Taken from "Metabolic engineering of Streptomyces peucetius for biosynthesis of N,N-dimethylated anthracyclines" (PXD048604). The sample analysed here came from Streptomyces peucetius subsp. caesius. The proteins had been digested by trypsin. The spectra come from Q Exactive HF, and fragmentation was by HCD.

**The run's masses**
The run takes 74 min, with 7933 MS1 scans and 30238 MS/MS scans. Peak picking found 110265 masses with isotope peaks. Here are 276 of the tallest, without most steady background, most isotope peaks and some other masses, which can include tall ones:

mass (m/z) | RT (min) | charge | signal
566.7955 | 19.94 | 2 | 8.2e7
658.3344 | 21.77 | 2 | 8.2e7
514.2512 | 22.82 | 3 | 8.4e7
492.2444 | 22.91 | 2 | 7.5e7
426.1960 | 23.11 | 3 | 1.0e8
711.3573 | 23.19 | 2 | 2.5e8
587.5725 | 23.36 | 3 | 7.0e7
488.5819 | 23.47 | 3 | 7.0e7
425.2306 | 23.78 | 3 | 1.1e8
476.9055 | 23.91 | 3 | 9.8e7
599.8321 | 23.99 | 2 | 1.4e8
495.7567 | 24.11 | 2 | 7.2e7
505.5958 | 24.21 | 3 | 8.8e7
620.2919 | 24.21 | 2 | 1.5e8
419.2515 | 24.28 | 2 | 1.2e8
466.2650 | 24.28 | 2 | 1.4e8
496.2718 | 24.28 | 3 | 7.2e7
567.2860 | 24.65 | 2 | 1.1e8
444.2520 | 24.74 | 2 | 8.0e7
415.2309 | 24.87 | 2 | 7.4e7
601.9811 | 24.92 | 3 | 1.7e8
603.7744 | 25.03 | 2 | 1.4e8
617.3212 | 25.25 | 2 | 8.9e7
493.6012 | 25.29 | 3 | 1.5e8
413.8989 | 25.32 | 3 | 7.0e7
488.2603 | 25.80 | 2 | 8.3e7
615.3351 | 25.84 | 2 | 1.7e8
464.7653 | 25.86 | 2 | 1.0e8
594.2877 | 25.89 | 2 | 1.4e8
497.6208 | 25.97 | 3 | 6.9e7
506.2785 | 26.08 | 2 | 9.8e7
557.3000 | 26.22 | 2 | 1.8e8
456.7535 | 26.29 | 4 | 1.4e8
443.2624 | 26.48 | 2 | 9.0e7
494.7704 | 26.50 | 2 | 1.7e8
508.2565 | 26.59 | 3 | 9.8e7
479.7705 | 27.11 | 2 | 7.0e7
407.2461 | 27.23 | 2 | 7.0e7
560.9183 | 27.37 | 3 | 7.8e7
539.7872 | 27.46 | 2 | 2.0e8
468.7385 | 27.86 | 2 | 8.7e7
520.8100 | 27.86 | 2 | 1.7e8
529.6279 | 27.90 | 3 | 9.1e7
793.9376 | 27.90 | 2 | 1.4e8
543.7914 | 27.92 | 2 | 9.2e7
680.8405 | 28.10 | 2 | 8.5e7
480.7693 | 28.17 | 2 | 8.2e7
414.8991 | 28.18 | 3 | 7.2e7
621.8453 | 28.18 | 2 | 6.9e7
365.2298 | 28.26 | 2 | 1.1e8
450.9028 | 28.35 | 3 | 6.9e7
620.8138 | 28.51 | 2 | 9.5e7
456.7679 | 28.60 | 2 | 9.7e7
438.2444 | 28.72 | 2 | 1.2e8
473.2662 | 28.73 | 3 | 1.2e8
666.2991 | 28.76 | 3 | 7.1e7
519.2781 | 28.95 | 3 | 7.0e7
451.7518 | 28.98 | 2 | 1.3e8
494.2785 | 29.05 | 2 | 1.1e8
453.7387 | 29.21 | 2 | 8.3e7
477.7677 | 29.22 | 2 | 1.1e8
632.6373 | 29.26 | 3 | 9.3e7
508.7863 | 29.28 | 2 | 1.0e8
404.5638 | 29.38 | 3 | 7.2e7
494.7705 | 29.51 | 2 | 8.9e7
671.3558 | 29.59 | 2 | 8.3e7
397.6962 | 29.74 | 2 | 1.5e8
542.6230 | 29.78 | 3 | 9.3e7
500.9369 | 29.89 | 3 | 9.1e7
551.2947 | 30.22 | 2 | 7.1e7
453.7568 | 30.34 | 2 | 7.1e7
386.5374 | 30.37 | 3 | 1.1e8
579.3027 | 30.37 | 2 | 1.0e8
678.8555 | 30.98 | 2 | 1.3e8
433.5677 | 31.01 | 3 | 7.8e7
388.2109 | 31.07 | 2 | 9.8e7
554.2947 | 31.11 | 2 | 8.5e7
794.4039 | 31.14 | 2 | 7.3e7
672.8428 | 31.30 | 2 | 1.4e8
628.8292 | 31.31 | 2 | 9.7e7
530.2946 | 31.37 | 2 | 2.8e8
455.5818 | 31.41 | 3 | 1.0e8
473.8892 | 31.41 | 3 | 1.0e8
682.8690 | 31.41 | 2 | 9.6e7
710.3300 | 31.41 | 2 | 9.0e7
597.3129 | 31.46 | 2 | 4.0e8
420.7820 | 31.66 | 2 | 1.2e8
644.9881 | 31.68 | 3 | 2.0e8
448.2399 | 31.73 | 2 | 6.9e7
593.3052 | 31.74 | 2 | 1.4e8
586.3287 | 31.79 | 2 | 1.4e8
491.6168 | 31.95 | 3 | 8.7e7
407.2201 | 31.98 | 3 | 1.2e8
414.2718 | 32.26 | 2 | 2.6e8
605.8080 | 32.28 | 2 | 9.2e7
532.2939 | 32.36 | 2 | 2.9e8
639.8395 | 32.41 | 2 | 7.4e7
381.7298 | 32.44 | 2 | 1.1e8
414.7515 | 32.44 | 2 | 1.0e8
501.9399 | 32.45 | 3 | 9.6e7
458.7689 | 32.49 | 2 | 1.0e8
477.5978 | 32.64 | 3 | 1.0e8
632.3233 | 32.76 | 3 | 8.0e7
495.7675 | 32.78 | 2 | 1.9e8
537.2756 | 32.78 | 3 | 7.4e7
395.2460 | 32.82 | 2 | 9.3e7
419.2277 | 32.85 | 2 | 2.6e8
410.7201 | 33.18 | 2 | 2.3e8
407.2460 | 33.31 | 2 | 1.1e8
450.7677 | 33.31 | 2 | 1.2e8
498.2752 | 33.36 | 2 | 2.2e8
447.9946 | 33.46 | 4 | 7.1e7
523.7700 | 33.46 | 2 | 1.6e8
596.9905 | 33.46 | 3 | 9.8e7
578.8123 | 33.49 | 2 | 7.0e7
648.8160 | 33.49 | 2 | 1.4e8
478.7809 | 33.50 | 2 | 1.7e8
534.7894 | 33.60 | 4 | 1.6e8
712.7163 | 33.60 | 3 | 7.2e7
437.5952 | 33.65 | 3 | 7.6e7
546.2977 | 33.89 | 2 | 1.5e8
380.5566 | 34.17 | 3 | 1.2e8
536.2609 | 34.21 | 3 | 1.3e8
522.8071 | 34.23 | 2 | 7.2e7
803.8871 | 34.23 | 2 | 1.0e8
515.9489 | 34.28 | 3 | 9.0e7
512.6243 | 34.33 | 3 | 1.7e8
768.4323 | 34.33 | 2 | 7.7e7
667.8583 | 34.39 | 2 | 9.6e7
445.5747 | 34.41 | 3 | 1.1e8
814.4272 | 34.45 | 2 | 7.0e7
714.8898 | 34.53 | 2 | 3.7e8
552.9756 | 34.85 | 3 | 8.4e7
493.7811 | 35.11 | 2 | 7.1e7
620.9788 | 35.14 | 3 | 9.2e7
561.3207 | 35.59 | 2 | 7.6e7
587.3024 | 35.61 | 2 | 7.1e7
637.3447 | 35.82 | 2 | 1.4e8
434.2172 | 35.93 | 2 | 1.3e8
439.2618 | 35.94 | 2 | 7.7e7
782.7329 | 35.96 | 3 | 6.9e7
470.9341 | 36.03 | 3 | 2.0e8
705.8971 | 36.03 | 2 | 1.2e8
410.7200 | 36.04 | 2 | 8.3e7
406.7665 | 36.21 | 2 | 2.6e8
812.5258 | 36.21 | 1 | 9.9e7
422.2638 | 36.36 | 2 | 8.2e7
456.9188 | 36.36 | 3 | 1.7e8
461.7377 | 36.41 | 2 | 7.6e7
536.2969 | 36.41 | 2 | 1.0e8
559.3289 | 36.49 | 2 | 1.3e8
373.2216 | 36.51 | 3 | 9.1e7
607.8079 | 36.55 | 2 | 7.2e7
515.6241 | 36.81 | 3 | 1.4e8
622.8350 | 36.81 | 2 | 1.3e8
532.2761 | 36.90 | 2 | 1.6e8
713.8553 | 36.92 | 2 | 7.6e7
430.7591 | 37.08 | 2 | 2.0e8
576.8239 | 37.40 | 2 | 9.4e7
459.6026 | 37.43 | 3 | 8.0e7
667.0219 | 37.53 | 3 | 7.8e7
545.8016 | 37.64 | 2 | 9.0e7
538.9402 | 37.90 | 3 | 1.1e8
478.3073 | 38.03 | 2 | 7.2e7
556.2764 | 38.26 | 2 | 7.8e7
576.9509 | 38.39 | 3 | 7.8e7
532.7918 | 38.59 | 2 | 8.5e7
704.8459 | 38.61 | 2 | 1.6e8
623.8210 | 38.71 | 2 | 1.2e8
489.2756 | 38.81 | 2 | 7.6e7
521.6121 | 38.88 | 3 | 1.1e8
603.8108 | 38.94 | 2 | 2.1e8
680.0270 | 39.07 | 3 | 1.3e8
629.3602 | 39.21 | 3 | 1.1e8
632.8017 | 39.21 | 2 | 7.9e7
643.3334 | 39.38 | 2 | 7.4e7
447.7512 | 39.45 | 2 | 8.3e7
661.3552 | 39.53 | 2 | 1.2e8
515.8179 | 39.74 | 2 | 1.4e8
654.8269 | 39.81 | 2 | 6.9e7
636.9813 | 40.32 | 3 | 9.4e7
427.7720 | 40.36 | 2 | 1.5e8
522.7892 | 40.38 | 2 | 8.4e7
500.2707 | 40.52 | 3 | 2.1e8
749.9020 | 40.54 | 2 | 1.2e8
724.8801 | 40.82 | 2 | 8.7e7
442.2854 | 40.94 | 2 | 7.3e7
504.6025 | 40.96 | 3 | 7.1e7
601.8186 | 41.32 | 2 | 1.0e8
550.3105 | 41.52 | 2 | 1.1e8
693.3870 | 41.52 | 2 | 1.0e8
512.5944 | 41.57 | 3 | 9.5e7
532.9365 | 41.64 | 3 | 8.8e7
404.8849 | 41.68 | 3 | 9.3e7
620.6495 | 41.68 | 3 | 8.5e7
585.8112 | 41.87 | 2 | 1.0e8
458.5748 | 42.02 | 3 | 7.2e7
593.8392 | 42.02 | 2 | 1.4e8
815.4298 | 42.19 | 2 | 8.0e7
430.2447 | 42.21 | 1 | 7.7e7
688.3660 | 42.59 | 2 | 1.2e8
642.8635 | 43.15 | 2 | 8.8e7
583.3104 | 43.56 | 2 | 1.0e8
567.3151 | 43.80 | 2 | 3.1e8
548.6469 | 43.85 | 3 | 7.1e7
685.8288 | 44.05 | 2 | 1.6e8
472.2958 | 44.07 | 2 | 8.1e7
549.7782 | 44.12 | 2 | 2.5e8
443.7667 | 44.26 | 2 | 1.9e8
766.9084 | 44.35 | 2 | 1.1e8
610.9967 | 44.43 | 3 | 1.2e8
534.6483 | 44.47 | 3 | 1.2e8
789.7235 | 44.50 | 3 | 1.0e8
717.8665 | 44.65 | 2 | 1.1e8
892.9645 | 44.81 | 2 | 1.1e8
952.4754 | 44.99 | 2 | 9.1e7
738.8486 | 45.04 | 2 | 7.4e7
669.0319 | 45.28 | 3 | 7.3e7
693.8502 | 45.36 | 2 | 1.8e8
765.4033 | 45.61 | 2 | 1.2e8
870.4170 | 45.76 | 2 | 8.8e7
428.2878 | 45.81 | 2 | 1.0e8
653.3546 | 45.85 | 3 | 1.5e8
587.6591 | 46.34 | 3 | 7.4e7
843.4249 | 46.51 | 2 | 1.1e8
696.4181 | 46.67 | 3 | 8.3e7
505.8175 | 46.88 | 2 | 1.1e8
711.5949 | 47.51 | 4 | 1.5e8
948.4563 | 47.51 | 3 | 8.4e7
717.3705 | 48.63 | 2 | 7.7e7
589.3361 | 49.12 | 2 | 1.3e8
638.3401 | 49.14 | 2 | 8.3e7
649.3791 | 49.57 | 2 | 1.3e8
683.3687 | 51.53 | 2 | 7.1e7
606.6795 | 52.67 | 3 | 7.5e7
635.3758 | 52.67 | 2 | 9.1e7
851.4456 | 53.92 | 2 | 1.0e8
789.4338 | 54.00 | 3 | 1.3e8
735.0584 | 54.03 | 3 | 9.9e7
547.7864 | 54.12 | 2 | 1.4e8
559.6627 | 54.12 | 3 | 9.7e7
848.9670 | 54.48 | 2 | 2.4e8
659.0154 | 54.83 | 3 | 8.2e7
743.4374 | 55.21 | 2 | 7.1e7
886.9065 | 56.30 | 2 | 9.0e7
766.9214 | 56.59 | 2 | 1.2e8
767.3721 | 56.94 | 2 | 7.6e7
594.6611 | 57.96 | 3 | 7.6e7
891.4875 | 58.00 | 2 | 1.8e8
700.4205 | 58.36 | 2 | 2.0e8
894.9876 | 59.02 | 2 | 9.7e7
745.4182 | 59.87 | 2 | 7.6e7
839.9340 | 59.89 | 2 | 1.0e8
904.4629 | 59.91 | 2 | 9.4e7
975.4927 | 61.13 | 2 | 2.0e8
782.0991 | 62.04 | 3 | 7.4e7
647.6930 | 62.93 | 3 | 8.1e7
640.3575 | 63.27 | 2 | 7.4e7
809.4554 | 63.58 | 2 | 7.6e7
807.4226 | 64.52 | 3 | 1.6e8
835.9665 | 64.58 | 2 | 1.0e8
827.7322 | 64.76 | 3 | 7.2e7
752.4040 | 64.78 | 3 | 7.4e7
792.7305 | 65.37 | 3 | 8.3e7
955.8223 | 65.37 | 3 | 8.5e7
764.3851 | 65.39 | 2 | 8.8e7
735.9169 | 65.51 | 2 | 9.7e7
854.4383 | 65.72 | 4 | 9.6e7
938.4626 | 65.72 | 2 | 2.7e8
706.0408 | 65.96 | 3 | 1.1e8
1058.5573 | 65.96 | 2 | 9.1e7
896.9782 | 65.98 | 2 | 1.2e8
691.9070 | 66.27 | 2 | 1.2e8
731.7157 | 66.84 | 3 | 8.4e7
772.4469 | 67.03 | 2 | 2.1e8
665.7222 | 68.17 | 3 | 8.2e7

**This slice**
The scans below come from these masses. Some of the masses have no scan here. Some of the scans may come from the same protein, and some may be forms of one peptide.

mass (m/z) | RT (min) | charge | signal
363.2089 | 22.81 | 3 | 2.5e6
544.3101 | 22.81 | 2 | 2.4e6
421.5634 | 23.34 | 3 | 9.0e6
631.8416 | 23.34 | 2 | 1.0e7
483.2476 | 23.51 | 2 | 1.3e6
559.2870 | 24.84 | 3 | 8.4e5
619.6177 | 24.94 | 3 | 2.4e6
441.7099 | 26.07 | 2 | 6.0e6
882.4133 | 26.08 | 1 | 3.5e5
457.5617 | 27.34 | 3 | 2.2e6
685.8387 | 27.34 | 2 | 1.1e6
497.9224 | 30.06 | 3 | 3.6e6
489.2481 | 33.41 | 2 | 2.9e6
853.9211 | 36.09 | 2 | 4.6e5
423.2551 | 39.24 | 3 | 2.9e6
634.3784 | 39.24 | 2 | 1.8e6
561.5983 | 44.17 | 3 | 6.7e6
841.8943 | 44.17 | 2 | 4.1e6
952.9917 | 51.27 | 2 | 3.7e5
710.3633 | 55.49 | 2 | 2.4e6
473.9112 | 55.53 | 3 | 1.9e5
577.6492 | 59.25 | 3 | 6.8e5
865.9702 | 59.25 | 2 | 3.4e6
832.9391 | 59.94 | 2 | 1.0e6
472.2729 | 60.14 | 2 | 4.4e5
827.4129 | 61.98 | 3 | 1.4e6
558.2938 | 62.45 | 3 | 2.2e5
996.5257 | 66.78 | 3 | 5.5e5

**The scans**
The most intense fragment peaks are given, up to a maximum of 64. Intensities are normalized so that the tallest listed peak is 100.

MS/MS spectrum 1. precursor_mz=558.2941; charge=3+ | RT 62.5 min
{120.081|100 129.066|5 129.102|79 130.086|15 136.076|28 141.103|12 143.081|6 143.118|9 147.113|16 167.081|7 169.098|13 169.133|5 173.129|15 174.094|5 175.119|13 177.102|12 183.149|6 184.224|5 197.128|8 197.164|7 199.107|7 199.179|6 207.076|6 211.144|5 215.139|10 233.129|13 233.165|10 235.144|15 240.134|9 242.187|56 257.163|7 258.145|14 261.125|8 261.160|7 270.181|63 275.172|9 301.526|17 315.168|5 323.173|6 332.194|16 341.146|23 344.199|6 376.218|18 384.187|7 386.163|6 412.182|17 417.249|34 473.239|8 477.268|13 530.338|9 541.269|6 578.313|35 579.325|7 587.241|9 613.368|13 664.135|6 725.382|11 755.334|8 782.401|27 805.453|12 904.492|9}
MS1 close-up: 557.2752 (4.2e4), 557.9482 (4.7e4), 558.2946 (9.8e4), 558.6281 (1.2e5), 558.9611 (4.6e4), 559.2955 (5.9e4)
Labelled peaks:
120.081: imm F
129.102: a1+
270.181: b2+
242.187: a2+
578.313: y5+
417.249: b3+
782.401: y7+
376.218: y3+
147.113: y1+
130.086: y1-NH3+
258.145: y2-NH3+
613.368: b5-H2O+
477.268: y4+
725.382: y6+
233.165: internal IF-CO
215.139: internal LT
275.172: y2+
530.338: b4+
197.128: internal LT-H2O
257.163: y2-H2O+
261.160: internal IF
Suggested sequence: [Carbamidomethyl]-VIFLTEMGFTTTQK
Assignment confidence: fair

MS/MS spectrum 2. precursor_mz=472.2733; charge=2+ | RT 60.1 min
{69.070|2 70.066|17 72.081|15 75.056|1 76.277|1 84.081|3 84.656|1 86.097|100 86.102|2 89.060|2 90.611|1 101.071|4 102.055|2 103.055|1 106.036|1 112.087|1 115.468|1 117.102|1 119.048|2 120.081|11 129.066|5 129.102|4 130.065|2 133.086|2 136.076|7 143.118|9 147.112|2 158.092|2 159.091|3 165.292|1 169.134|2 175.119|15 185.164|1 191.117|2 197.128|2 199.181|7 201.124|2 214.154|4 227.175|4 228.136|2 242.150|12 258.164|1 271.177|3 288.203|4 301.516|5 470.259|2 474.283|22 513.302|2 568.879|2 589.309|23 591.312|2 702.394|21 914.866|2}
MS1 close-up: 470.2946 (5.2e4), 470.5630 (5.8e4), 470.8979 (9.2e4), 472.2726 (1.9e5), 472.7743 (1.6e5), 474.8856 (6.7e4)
Labelled peaks:
86.097: imm L/I
589.309: y4+
474.283: y3+
702.394: y5+
175.119: y1+
242.150: b3+
199.181: internal II-CO
129.066: b2+
227.175: internal II
288.203: y2+
101.071: a2+
214.154: a3+
271.177: y2-NH3+
159.091: imm W
158.092: y1-NH3+
470.259: b5+
112.087: imm R-NH3
Suggested sequence: AGIIDWLR
Assignment confidence: firm
From: PAS domain-containing protein (OGH68_18115, A0ABY6I872)

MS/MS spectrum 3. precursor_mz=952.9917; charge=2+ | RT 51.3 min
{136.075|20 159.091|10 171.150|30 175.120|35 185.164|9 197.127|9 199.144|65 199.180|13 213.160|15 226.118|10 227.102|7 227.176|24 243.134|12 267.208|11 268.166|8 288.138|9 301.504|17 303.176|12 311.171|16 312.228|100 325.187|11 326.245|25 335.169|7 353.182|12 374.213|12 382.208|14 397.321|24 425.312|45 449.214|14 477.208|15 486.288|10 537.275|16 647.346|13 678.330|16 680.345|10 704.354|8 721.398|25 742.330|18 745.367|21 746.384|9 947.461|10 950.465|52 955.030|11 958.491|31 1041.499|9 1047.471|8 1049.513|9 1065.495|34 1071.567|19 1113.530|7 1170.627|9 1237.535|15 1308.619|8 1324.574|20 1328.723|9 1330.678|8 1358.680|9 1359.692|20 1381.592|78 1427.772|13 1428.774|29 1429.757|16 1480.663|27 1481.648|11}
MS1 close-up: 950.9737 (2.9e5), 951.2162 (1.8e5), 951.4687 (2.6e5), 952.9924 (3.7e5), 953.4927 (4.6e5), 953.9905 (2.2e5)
Labelled peaks:
312.228: b3+
1381.592: y15+
199.144: b2+
950.465: y10+
425.312: b4+
175.120: y1+
1065.495: y11+
171.150: a2+
1480.663: y16+
326.245: internal VLL
721.398: y7+
227.176: internal LL
136.075: imm Y
1324.574: y14+
537.275: y5+
213.160: internal VL
1237.535: y13+
199.180: internal LL-CO
303.176: y3+
374.213: y4+
185.164: internal VL-CO
1047.471: y11-H2O+
Suggested sequence: VVLLVGSGDN[Deamidated]GGDALYAGAR
Assignment confidence: firm

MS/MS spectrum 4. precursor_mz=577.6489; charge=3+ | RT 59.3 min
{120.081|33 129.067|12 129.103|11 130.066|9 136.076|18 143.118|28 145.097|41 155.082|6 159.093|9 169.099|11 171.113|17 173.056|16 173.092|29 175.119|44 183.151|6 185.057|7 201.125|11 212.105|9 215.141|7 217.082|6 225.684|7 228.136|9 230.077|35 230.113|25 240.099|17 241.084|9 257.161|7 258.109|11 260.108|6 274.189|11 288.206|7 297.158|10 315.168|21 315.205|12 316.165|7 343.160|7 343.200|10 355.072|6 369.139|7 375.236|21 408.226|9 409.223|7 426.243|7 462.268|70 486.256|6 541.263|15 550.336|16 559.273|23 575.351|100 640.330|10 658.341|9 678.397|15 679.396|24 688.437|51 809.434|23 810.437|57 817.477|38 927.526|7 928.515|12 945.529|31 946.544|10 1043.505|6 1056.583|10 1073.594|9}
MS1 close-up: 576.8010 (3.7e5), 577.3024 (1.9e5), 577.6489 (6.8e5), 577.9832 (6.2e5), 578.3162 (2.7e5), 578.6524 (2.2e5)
Labelled peaks:
575.351: y5+
462.268: y4+
688.437: y6+
175.119: y1+
145.097: a2+
817.477: y7+
945.529: y8+
173.092: b2+
143.118: internal GL-CO
230.113: b3+
559.273: b6+
375.236: y3+
240.099: internal QE-H2O
171.113: internal GL
541.263: b6-H2O+
315.205: a4+
129.067: internal AG
928.515: y8-NH3+
274.189: y2+
201.125: internal LS
258.109: internal QE
640.330: b7-H2O+
343.200: b4+
228.136: internal VQ
658.341: b7+
1073.594: y9+
212.105: b3-H2O+
215.141: internal LT
343.160: internal DVQ
257.161: y2-NH3+
927.526: y8-H2O+
217.082: internal TD
1043.505: b10+
155.082: b2-H2O+
Suggested sequence: TAGLTDVQQEILSTVR
Assignment confidence: firm
From: Acyl-CoA dehydrogenase family protein (OGH68_31125, A0ABY6IES5)

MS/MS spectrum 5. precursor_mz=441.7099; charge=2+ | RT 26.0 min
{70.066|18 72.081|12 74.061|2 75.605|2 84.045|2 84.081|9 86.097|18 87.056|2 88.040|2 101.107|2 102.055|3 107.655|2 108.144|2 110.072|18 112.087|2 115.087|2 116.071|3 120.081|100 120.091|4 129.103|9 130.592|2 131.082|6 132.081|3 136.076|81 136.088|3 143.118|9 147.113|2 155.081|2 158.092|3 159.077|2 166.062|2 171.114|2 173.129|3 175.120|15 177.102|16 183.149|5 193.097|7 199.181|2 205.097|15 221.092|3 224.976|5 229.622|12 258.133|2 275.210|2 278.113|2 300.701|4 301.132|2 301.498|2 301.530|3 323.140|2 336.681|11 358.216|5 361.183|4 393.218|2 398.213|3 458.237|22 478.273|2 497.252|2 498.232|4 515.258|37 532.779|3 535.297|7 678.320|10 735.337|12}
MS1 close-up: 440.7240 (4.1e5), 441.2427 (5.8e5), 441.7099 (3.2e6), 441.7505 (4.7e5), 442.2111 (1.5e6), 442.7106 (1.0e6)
Labelled peaks:
120.081: imm F
136.076: imm Y
515.258: y5+
458.237: y4+
70.066: imm P
177.102: a2+
175.120: y1+
205.097: b2+
735.337: y7+
229.622: y4++
678.320: y6+
193.097: internal GY-CO
498.232: y5-NH3+
361.183: y3+
158.092: y1-NH3+
221.092: internal GY
102.055: imm E
278.113: internal GYG
258.133: y5++
112.087: imm R-NH3
155.081: internal GP
497.252: y5-H2O+
84.045: imm E-H2O
Suggested sequence: FGYGPGER
Assignment confidence: firm

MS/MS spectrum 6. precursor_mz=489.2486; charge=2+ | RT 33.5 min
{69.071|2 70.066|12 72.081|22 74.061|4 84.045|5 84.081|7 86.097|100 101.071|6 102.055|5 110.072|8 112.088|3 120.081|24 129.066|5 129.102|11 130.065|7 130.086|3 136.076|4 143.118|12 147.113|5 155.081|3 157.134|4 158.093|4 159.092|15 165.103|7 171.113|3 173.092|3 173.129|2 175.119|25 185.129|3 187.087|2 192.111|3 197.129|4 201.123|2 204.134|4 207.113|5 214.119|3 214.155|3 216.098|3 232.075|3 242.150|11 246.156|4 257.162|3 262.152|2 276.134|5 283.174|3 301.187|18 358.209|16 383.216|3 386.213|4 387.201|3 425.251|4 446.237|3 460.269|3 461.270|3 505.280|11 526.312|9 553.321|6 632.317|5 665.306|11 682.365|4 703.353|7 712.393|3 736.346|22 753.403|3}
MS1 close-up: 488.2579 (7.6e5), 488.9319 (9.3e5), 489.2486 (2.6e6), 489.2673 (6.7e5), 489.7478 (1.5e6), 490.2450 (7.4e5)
Labelled peaks:
86.097: imm L/I
120.081: imm F
736.346: y7+
301.187: y3+
358.209: y4+
70.066: imm P
143.118: internal GI-CO
129.102: y1-H2O+
505.280: y5+
665.306: y6+
242.150: b3+
84.081: imm K-NH3
101.071: a2+
129.066: b2+
147.113: y1+
204.134: y2+
157.134: internal IA-CO
171.113: internal GI
155.081: internal GP
283.174: y3-H2O+
185.129: internal IA
232.075: internal AC[Carbamidomethyl]
214.155: a3+
130.086: y1-NH3+
Suggested sequence: AGIAC[Carbamidomethyl]FGPGK
Assignment confidence: firm

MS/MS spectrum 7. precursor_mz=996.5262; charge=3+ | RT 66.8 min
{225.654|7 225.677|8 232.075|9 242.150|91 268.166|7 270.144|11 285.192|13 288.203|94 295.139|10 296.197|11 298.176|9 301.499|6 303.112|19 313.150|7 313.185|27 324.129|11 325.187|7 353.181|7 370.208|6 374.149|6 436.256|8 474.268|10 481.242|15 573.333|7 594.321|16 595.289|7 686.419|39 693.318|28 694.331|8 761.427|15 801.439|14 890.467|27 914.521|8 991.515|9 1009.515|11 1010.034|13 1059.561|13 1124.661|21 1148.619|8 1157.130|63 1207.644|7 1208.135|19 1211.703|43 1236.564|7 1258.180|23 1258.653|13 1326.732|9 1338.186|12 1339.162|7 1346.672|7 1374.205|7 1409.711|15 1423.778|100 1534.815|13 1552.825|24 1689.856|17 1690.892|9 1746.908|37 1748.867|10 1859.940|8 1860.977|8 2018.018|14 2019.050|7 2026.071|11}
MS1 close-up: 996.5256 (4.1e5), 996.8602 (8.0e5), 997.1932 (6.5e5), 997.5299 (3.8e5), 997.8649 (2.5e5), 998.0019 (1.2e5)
Labelled peaks:
1423.778: y13+
288.203: y2+
242.150: b3+
1157.130: y22++
1211.703: y11+
686.419: y6+
1746.908: y16+
313.185: b4+
1552.825: y14+
1258.180: y24++
1124.661: y10+
303.112: internal AAC[Carbamidomethyl]
1208.135: b24++
1689.856: y15+
801.439: y7+
2018.018: y19+
285.192: a4+
1534.815: y14-H2O+
1338.186: y25++
1009.515: y19++
324.129: internal GHE
296.197: internal PVV
474.268: y4+
1326.732: y12+
232.075: internal AC[Carbamidomethyl]
298.176: internal TPV
914.521: y8+
1148.619: y22-NH3++
1207.644: y23++
573.333: y5+
Suggested sequence: AVAAC[Carbamidomethyl]TTPVVSAIGHEPDSPLLDLVADLR
Assignment confidence: firm
From: Exodeoxyribonuclease 7 large subunit (xseA, A0ABY6IIS8)

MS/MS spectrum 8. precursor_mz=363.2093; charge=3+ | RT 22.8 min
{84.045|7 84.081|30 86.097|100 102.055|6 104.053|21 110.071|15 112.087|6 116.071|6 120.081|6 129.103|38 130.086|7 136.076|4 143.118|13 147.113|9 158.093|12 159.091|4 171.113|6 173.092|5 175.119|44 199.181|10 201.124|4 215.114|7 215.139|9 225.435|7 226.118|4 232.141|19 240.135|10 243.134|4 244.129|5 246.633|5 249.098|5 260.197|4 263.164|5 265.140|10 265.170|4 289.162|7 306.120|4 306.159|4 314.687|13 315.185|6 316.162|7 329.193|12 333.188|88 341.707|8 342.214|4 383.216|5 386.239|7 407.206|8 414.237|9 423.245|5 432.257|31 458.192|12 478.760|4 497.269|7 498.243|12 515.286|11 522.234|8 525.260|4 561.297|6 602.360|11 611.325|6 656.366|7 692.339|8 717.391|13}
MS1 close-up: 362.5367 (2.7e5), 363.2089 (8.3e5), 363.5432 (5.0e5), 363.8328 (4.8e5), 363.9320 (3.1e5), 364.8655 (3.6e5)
Labelled peaks:
86.097: imm L/I
333.188: y3+
175.119: y1+
432.257: y4+
84.081: imm K-NH3
232.141: y2+
717.391: y7+
143.118: internal GL-CO
158.093: y1-NH3+
602.360: y6+
215.139: a2+
414.237: y8-H2O++
84.045: imm E-H2O
656.366: b6+
215.114: y2-NH3+
316.162: y3-NH3+
102.055: imm E
171.113: internal GL
112.087: imm R-NH3
423.245: y8++
244.129: internal KD
201.124: internal VT
243.134: b2+
478.760: y9-H2O++
Suggested sequence: LEKDGLVTGR
Assignment confidence: firm

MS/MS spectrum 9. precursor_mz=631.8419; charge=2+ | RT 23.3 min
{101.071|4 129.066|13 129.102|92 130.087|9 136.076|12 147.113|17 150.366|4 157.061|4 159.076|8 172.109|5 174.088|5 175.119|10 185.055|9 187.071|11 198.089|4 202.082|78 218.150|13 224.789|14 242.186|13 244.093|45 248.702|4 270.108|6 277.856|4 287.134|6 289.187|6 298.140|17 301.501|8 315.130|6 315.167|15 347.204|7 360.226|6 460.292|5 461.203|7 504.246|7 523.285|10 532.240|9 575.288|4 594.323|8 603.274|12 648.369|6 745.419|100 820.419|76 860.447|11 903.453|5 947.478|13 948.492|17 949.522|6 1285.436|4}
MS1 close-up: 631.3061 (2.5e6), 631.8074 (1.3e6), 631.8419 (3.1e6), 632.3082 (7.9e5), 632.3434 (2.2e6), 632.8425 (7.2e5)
Labelled peaks:
129.102: y1-H2O+
202.082: b2+
820.419: y8+
298.140: b3-NH3+
147.113: y1+
315.167: b3+
218.150: y2+
136.076: imm Y
603.274: internal PEAYAA
523.285: y5+
532.240: internal PEAYA
130.087: y1-NH3+
185.055: b2-NH3+
594.323: y6+
461.203: internal PEAY
289.187: y3+
360.226: y4+
903.453: b8+
174.088: a2+
Suggested sequence: SNLKPEAYAAAK
Assignment confidence: firm
Likely also present: AGDASDPSTLTAR [z=2] - b2+ 129.066, y1+ 175.119, b3+ 244.093, b4+ 315.130, y3+ 347.204, y6+ 648.369, y7+ 745.419, y8+ 860.447, y9+ 947.478

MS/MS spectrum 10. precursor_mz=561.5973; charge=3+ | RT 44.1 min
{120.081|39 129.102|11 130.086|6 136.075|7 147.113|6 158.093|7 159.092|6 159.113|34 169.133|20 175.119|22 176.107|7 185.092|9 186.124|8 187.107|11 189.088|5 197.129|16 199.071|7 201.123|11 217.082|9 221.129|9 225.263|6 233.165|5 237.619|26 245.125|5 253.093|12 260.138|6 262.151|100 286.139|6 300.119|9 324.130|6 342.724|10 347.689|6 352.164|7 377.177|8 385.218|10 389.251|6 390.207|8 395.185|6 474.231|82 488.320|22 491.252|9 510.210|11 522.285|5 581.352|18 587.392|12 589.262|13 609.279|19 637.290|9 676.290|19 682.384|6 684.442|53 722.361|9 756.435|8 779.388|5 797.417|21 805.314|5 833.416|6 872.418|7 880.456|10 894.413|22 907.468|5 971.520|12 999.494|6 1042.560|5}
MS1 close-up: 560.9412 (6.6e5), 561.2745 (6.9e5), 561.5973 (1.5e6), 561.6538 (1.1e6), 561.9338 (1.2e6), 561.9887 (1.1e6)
Labelled peaks:
262.151: y2+
474.231: y4+
237.619: y4++
175.119: y1+
894.413: b8+
609.279: b5+
676.290: y6+
589.262: y5+
253.093: internal HD
510.210: b4+
201.123: internal LS
722.361: b6+
300.119: internal SDP
377.177: y3+
158.093: y1-NH3+
352.164: internal HDV
324.130: internal AHD
395.185: b3+
159.092: imm W
286.139: internal LGD
245.125: y2-NH3+
189.088: b3-H2O++
779.388: b7+
Suggested sequence: WAHDVLGDLSDPDSR
Assignment confidence: firm
Likely also present: DRLPVTDTTPVVTLR [z=3] - b3+ 385.218, y3+ 389.251, y4+ 488.320, y5+ 587.392, b6+ 682.384, y6+ 684.442, b7+ 797.417

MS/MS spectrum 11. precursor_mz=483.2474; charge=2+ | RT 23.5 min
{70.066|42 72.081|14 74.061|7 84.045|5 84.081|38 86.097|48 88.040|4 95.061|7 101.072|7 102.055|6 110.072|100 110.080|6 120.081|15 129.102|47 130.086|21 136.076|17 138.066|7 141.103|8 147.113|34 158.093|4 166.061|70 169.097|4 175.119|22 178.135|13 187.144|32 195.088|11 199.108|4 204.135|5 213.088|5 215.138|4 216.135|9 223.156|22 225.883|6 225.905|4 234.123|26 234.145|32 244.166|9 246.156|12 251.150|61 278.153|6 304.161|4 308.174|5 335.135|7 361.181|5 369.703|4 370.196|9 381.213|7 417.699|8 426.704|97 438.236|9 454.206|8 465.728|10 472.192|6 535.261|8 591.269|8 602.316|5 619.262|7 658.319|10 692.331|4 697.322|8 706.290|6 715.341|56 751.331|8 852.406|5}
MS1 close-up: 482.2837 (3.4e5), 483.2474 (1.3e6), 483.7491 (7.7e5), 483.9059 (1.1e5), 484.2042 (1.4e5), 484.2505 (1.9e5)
Labelled peaks:
110.072: imm H
426.704: y8++
251.150: b2+
715.341: y7+
86.097: imm L/I
129.102: y1-H2O+
84.081: imm K-NH3
147.113: y1+
234.145: y2+
223.156: a2+
130.086: y1-NH3+
136.076: imm Y
120.081: imm F
195.088: internal HG
658.319: y6+
216.135: y2-H2O+
438.236: y4+
417.699: y8-H2O++
381.213: y3+
335.135: internal GGYG
308.174: b3+
852.406: y8+
Suggested sequence: IHGGYGFSK
Assignment confidence: firm
From: Acyl-CoA dehydrogenase family protein (OGH68_31125, A0ABY6IES5)

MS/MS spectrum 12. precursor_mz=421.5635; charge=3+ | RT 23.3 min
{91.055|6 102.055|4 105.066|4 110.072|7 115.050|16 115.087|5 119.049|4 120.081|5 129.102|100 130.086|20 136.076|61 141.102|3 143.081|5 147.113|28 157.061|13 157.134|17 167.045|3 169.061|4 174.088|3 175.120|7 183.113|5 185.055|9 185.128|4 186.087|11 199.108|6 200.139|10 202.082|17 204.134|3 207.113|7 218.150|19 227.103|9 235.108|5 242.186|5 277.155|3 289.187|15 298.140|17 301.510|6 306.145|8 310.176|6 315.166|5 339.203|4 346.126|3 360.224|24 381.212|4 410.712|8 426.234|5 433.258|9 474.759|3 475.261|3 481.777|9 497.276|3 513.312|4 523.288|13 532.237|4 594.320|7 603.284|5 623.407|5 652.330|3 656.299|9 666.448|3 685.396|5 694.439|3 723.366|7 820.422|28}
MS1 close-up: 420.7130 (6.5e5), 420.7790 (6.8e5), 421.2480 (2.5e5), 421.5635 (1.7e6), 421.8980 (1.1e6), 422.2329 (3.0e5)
Same neutral mass as scan 9, in a different charge state and at about the same time. Recurring here: that scan's b3+, y1+, y2+, y3+, y4+, y5+, y6+ and y8+.
Labelled peaks:
129.102: y1-H2O+
136.076: imm Y
820.422: y8+
147.113: y1+
360.224: y4+
130.086: y1-NH3+
218.150: y2+
202.082: b2+
298.140: b3-NH3+
289.187: y3+
523.288: y5+
200.139: y2-H2O+
227.103: internal PE
185.055: b2-NH3+
306.145: internal AYA
410.712: y8++
594.320: y6+
723.366: y7+
207.113: internal AY-CO
199.108: internal PE-CO
426.234: b4-NH3+
235.108: internal AY
115.087: internal AA-CO
143.081: internal AA
242.186: internal LK
315.166: b3+
532.237: internal PEAYA
102.055: imm E
475.261: y9++ iso1
652.330: b6-NH3+
474.759: y9++
174.088: a2+
Suggested sequence: SNLKPEAYAAAK
Assignment confidence: firm

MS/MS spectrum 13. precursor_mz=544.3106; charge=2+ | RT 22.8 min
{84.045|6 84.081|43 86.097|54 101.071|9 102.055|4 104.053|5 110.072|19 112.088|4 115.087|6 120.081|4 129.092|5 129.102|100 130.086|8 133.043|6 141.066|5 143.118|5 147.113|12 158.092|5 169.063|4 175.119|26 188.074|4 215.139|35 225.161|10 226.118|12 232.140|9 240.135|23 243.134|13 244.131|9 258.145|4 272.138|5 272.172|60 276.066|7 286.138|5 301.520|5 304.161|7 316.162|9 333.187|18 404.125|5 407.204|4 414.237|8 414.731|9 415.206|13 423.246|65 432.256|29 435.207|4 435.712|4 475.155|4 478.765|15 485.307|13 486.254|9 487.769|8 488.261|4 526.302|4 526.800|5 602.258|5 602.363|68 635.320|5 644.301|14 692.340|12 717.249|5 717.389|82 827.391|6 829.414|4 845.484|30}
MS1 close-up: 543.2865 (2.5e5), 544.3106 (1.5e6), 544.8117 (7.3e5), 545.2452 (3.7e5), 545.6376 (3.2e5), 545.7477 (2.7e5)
The same neutral mass as scan 8, at another charge and at about the same time. The peaks in common include that scan's b2+, y1+, y2+, y3+, y4+, y6+, y7+ and y8++.
Labelled peaks:
717.389: y7+
602.363: y6+
423.246: y8++
86.097: imm L/I
84.081: imm K-NH3
215.139: a2+
845.484: y8+
432.256: y4+
175.119: y1+
240.135: internal EK-H2O
333.187: y3+
478.765: y9-H2O++
243.134: b2+
244.131: internal KD
316.162: y3-NH3+
232.140: y2+
486.254: b4+
414.731: y8-NH3++
414.237: y8-H2O++
487.769: y9++
84.045: imm E-H2O
272.138: b5++
286.138: internal DGL
158.092: y1-NH3+
102.055: imm E
258.145: internal EK
112.088: imm R-NH3
Suggested sequence: LEKDGLVTGR
Assignment confidence: firm

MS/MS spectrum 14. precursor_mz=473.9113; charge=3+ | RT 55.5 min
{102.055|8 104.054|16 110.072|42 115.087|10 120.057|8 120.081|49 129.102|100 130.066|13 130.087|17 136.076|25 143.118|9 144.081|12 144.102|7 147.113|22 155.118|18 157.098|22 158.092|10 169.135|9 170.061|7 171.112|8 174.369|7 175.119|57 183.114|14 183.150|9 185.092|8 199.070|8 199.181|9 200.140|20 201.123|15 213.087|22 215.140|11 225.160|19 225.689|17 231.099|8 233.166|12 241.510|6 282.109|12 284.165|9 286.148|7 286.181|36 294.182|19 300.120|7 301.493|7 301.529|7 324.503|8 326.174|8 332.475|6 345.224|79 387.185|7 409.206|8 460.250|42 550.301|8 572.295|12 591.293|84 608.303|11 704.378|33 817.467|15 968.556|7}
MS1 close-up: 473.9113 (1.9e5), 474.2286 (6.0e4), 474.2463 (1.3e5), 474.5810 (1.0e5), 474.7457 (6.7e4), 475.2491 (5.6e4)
Labelled peaks:
129.102: a2+
591.293: y5+
345.224: y3+
175.119: y1+
460.250: y4+
704.378: y6+
213.087: internal TE-H2O
157.098: b2+
104.054: imm M
817.467: y7+
158.092: y1-NH3+
143.118: internal GL-CO
102.055: imm E
231.099: internal TE
171.112: internal GL
Suggested sequence: GVDTTELIMDGLR
Assignment confidence: firm
From: Acyl-CoA dehydrogenase family protein (OGH68_31125, A0ABY6IES5)

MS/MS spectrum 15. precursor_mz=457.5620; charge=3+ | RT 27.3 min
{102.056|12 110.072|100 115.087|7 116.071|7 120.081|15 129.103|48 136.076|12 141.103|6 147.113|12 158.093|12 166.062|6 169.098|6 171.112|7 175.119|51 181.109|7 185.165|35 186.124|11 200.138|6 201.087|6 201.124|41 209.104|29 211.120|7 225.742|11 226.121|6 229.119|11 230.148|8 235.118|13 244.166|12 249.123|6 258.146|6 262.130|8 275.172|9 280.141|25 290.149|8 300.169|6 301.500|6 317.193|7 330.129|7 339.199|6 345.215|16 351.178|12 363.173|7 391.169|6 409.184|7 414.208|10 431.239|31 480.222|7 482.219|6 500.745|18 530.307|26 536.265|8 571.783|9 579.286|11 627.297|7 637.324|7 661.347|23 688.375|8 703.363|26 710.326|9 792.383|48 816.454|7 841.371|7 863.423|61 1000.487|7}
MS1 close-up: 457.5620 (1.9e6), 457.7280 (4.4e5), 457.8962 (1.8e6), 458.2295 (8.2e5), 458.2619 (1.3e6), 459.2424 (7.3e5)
Labelled peaks:
110.072: imm H
863.423: y8+
175.119: y1+
792.383: y7+
201.124: a2+
431.239: y4+
209.104: internal AH
530.307: y5+
280.141: internal AAH
661.347: y6+
500.745: y9++
351.178: internal AAHA
158.093: y1-NH3+
102.056: imm E
579.286: b6+
229.119: b2+
414.208: y4-NH3+
710.326: b7+
571.783: y11++
536.265: y10++
290.149: b6++
627.297: y12-H2O++
181.109: internal AH-CO
317.193: y3+
409.184: internal EAAH
841.371: b8+
1000.487: y9+
201.087: internal EA
300.169: y3-NH3+
Suggested sequence: VEAAHAMMVNAAR
Assignment confidence: firm
From: Acyl-CoA dehydrogenase family protein (OGH68_31125, A0ABY6IES5)

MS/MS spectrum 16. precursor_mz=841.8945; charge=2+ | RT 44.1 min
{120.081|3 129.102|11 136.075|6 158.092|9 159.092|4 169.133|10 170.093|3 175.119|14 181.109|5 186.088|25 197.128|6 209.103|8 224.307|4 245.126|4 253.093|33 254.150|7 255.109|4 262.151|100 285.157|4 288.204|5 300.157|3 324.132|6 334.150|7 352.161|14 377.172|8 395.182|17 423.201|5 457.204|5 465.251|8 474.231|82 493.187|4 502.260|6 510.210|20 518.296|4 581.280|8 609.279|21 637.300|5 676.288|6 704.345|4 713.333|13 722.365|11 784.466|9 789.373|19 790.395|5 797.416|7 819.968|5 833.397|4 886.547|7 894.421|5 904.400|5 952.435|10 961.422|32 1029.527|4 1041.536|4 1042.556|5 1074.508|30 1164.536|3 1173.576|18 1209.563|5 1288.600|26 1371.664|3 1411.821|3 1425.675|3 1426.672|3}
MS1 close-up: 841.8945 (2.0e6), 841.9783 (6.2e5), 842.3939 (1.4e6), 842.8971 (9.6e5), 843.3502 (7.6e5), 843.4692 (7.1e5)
The same neutral mass as scan 10, at another charge and at about the same time. The peaks in common include scan 10's b3+, b4+, b5+, b6+, y1+, y2+, y4+ and y6+.
Labelled peaks:
262.151: y2+
474.231: y4+
253.093: internal HD
961.422: y9+
1074.508: y10+
1288.600: y12+
609.279: b5+
510.210: b4+
789.373: y7+
1173.576: y11+
395.182: b3+
175.119: y1+
352.161: internal HDV
713.333: y13++
722.365: b6+
158.092: y1-NH3+
581.280: a5+
209.103: internal AH
324.132: internal AHD
676.288: y6+
904.400: y8+
457.204: y4-NH3+
423.201: internal AHDV
181.109: internal AH-CO
1209.563: b11+
245.126: y2-NH3+
159.092: imm W
704.345: b6-H2O+
Suggested sequence: WAHDVLGDLSDPDSR
Assignment confidence: firm

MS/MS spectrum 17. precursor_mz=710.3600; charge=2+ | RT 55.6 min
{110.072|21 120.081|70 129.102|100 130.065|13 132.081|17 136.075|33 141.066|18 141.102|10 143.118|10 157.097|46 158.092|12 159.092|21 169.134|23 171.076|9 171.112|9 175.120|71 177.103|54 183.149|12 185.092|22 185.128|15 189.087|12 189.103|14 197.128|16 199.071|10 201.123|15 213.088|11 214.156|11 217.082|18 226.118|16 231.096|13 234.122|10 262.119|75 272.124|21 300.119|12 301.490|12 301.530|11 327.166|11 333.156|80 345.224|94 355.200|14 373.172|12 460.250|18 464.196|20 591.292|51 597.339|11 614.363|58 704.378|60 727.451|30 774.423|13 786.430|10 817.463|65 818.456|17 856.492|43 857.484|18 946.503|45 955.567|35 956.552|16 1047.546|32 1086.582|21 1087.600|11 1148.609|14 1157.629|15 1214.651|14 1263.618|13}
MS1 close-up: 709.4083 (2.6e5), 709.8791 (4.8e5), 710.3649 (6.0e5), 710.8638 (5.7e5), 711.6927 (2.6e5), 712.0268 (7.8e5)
Same neutral mass as scan 14, at another charge and at about the same time. Shared peaks include scan 14's b2+, y1+, y3+, y4+, y5+, y6+ and y7+.
Labelled peaks:
129.102: a2+
345.224: y3+
175.120: y1+
817.463: y7+
704.378: y6+
591.292: y5+
157.097: b2+
946.503: y8+
1047.546: y9+
272.124: b3+
460.250: y4+
1148.609: y10+
1263.618: y11+
373.172: b4+
158.092: y1-NH3+
Suggested sequence: GVDTTELIMDGLR
Assignment confidence: firm
From: Acyl-CoA dehydrogenase family protein (OGH68_31125, A0ABY6IES5)

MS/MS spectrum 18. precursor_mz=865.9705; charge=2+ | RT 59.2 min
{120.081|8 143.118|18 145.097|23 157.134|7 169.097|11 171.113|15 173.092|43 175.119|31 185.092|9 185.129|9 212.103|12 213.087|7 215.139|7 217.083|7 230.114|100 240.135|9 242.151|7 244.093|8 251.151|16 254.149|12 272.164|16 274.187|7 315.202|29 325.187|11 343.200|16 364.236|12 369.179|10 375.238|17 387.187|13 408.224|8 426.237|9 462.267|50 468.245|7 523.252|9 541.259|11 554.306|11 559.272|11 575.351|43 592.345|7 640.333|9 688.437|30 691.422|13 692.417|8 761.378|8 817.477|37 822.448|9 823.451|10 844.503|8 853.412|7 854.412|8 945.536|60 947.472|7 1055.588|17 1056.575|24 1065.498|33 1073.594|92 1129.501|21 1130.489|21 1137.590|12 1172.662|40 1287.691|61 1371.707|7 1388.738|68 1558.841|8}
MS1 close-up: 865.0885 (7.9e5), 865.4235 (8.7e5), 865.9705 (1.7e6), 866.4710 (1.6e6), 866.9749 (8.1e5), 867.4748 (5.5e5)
The same neutral mass as scan 4, at another charge and at about the same time. The peaks in common include scan 4's y2+, y3+, y4+, y5+, y6+, y7+, y8+ and y9+.
Labelled peaks:
230.114: b3+
1073.594: y9+
1388.738: y12+
1287.691: y11+
945.536: y8+
462.267: y4+
575.351: y5+
173.092: b2+
1172.662: y10+
817.477: y7+
175.119: y1+
688.437: y6+
315.202: a4+
1056.575: y9-NH3+
145.097: a2+
143.118: internal GL-CO
1055.588: y9-H2O+
375.238: y3+
343.200: b4+
171.113: internal GL
387.187: internal GLTD
212.103: b3-H2O+
541.259: b6-H2O+
559.272: b6+
325.187: b4-H2O+
426.237: b5-H2O+
640.333: b7-H2O+
1558.841: y14+
1371.707: y12-NH3+
217.083: internal TD
215.139: internal LT
274.187: y2+
242.151: internal AGL
Suggested sequence: TAGLTDVQQEILSTVR
Assignment confidence: firm
From: Acyl-CoA dehydrogenase family protein (OGH68_31125, A0ABY6IES5)

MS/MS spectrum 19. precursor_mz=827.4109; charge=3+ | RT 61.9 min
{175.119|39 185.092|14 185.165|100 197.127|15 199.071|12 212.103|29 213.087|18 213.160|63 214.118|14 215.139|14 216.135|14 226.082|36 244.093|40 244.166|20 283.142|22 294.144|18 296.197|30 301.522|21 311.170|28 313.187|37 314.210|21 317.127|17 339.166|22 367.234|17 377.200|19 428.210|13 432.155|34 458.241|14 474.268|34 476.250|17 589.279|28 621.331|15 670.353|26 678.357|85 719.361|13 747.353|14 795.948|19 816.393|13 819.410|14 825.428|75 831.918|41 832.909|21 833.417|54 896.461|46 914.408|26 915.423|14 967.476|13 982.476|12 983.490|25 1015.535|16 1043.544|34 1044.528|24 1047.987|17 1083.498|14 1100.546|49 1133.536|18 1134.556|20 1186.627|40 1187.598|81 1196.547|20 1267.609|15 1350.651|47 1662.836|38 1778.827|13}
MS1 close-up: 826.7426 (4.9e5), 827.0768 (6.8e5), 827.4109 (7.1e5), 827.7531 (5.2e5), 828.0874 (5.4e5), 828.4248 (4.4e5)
Labelled peaks: no ion series assigned
Suggested sequence: not identified

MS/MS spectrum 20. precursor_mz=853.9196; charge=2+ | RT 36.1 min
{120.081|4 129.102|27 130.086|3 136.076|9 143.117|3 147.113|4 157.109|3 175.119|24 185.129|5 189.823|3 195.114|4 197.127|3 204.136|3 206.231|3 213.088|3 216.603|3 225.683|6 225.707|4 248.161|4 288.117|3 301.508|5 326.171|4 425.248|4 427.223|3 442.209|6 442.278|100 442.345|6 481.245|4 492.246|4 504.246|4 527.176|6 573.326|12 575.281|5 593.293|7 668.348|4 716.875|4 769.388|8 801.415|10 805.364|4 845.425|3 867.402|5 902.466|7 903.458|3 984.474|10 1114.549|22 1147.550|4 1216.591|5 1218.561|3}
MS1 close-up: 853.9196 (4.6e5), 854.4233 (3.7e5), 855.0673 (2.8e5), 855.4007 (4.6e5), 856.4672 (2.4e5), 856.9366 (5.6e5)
Labelled peaks:
129.102: y1-H2O+
1114.549: y10+
573.326: y5+
801.415: y7+
136.076: imm Y
902.466: y8+
593.293: b5+
575.281: b5-H2O+
147.113: y1+
248.161: y2+
492.246: b4+
326.171: internal PDL
130.086: y1-NH3+
427.223: internal PDLT
Suggested sequence: KYEATPDTPMPDLTK
Assignment confidence: firm

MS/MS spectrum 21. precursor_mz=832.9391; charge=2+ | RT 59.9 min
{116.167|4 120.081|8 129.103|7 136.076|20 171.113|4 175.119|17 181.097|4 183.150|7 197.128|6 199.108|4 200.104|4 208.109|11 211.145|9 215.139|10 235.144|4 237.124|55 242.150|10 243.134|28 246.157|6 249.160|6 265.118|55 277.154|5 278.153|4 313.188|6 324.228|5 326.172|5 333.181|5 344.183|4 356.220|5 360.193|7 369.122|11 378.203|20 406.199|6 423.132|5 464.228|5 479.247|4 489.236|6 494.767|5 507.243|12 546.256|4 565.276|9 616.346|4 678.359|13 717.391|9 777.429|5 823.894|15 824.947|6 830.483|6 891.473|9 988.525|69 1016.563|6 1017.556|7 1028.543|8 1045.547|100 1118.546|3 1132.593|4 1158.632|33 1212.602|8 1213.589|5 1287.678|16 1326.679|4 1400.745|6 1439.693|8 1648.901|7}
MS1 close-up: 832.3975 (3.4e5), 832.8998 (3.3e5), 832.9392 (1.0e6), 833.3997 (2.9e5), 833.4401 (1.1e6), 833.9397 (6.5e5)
Labelled peaks:
1045.547: y11+
988.525: y10+
265.118: b2+
237.124: a2+
1158.632: y12+
243.134: internal LE
136.076: imm Y
378.203: b3+
175.119: y1+
1287.678: y13+
678.359: y6+
507.243: b4+
215.139: internal LT
891.473: y9+
565.276: y5+
360.193: b3-H2O+
246.157: y2+
489.236: b4-H2O+
249.160: internal YL-CO
1400.745: y14+
406.199: internal YLE
197.128: internal LT-H2O
277.154: internal YL
464.228: y4+
494.767: y10++
356.220: internal LEL
777.429: y7+
479.247: a4+
171.113: internal LG
Suggested sequence: TYLELGPGGVLTSMAR
Assignment confidence: firm

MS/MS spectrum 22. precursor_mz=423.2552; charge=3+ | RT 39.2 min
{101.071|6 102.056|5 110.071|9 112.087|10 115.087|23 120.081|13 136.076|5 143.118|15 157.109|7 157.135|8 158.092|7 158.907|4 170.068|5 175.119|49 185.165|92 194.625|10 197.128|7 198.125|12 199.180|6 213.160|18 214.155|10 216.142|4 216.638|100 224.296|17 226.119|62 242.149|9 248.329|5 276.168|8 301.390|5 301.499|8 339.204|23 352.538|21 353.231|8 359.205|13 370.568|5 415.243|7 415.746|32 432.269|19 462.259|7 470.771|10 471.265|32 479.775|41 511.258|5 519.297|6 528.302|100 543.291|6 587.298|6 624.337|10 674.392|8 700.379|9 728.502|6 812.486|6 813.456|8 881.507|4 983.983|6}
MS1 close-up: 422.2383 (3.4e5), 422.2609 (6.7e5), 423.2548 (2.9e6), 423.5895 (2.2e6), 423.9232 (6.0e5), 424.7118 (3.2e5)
Labelled peaks:
528.302: y9++
216.638: y3++
185.165: a2+
226.119: internal PQ
175.119: y1+
479.775: y8++
415.746: y7++
471.265: y8-NH3++
339.204: internal LPQ
352.538: y9+++
432.269: y3+
213.160: b2+
359.205: y6++
198.125: internal PQ-CO
470.771: y8-H2O++
214.155: internal QL-CO
624.337: internal PQLLGD
112.087: imm R-NH3
700.379: y6-NH3+
242.149: internal QL
813.456: y7-NH3+
158.092: y1-NH3+
157.109: y1-H2O+
415.243: y3-NH3+
101.071: imm Q
519.297: y9-H2O++
Suggested sequence: VLPQLLGDTRR
Assignment confidence: firm
From: HIT domain-containing protein (OGH68_06295, A0ABY6I548)

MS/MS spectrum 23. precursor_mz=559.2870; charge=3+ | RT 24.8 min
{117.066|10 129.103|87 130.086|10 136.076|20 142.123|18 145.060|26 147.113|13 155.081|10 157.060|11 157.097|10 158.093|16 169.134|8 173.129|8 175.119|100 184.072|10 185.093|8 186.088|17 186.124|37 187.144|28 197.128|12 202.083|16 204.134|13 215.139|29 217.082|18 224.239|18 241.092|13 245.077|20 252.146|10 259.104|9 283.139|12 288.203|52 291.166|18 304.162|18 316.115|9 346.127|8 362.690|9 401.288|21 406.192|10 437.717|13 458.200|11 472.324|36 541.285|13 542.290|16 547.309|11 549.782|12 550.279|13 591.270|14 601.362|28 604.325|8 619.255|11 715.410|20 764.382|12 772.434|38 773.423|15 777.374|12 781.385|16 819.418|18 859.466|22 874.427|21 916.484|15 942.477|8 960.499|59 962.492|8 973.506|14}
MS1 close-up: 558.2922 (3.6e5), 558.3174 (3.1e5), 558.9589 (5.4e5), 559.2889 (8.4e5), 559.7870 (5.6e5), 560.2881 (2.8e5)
Labelled peaks: no ion series assigned
Suggested sequence: unassigned

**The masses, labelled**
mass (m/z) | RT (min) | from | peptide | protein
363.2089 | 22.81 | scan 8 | LEKDGLVTGR | -
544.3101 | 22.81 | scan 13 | LEKDGLVTGR | -
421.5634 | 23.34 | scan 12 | SNLKPEAYAAAK | -
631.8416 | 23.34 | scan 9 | SNLKPEAYAAAK | -
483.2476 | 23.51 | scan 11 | IHGGYGFSK | Acyl-CoA dehydrogenase family protein (A0ABY6IES5)
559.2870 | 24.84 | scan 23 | unlabelled | -
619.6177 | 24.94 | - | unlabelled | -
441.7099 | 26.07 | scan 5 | FGYGPGER | -
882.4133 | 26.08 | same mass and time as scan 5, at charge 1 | FGYGPGER | -
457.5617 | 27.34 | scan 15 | VEAAHAMMVNAAR | Acyl-CoA dehydrogenase family protein (A0ABY6IES5)
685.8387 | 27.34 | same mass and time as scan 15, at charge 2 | VEAAHAMMVNAAR | Acyl-CoA dehydrogenase family protein (A0ABY6IES5)
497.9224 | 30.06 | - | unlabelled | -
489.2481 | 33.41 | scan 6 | AGIAC[Carbamidomethyl]FGPGK | -
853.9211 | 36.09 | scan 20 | KYEATPDTPMPDLTK | -
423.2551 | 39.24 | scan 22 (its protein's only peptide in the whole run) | VLPQLLGDTRR | HIT domain-containing protein (A0ABY6I548) (rests on one peptide)
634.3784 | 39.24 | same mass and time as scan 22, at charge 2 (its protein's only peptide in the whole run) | VLPQLLGDTRR | HIT domain-containing protein (A0ABY6I548) (rests on one peptide)
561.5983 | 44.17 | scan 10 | WAHDVLGDLSDPDSR | -
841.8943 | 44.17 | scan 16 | WAHDVLGDLSDPDSR | -
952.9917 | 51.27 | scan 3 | VVLLVGSGDN[Deamidated]GGDALYAGAR | -
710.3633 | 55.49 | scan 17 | GVDTTELIMDGLR | Acyl-CoA dehydrogenase family protein (A0ABY6IES5)
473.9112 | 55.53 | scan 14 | GVDTTELIMDGLR | Acyl-CoA dehydrogenase family protein (A0ABY6IES5)
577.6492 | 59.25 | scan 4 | TAGLTDVQQEILSTVR | Acyl-CoA dehydrogenase family protein (A0ABY6IES5)
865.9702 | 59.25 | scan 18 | TAGLTDVQQEILSTVR | Acyl-CoA dehydrogenase family protein (A0ABY6IES5)
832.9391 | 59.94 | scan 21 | TYLELGPGGVLTSMAR | -
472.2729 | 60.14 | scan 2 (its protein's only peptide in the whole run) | AGIIDWLR | PAS domain-containing protein (A0ABY6I872) (rests on one peptide)
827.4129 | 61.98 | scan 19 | unlabelled | -
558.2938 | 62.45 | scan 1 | [Carbamidomethyl]-VIFLTEMGFTTTQK (uncertain) | -
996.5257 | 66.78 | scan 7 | AVAAC[Carbamidomethyl]TTPVVSAIGHEPDSPLLDLVADLR | xseA

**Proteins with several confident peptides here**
- Scans 4, 11, 14, 15, 17 and 18: 4 peptides of Acyl-CoA dehydrogenase family protein (OGH68_31125, A0ABY6IES5). These scans cover residues 7-22, 221-233, 308-320 and 353-361 of its 401 residues.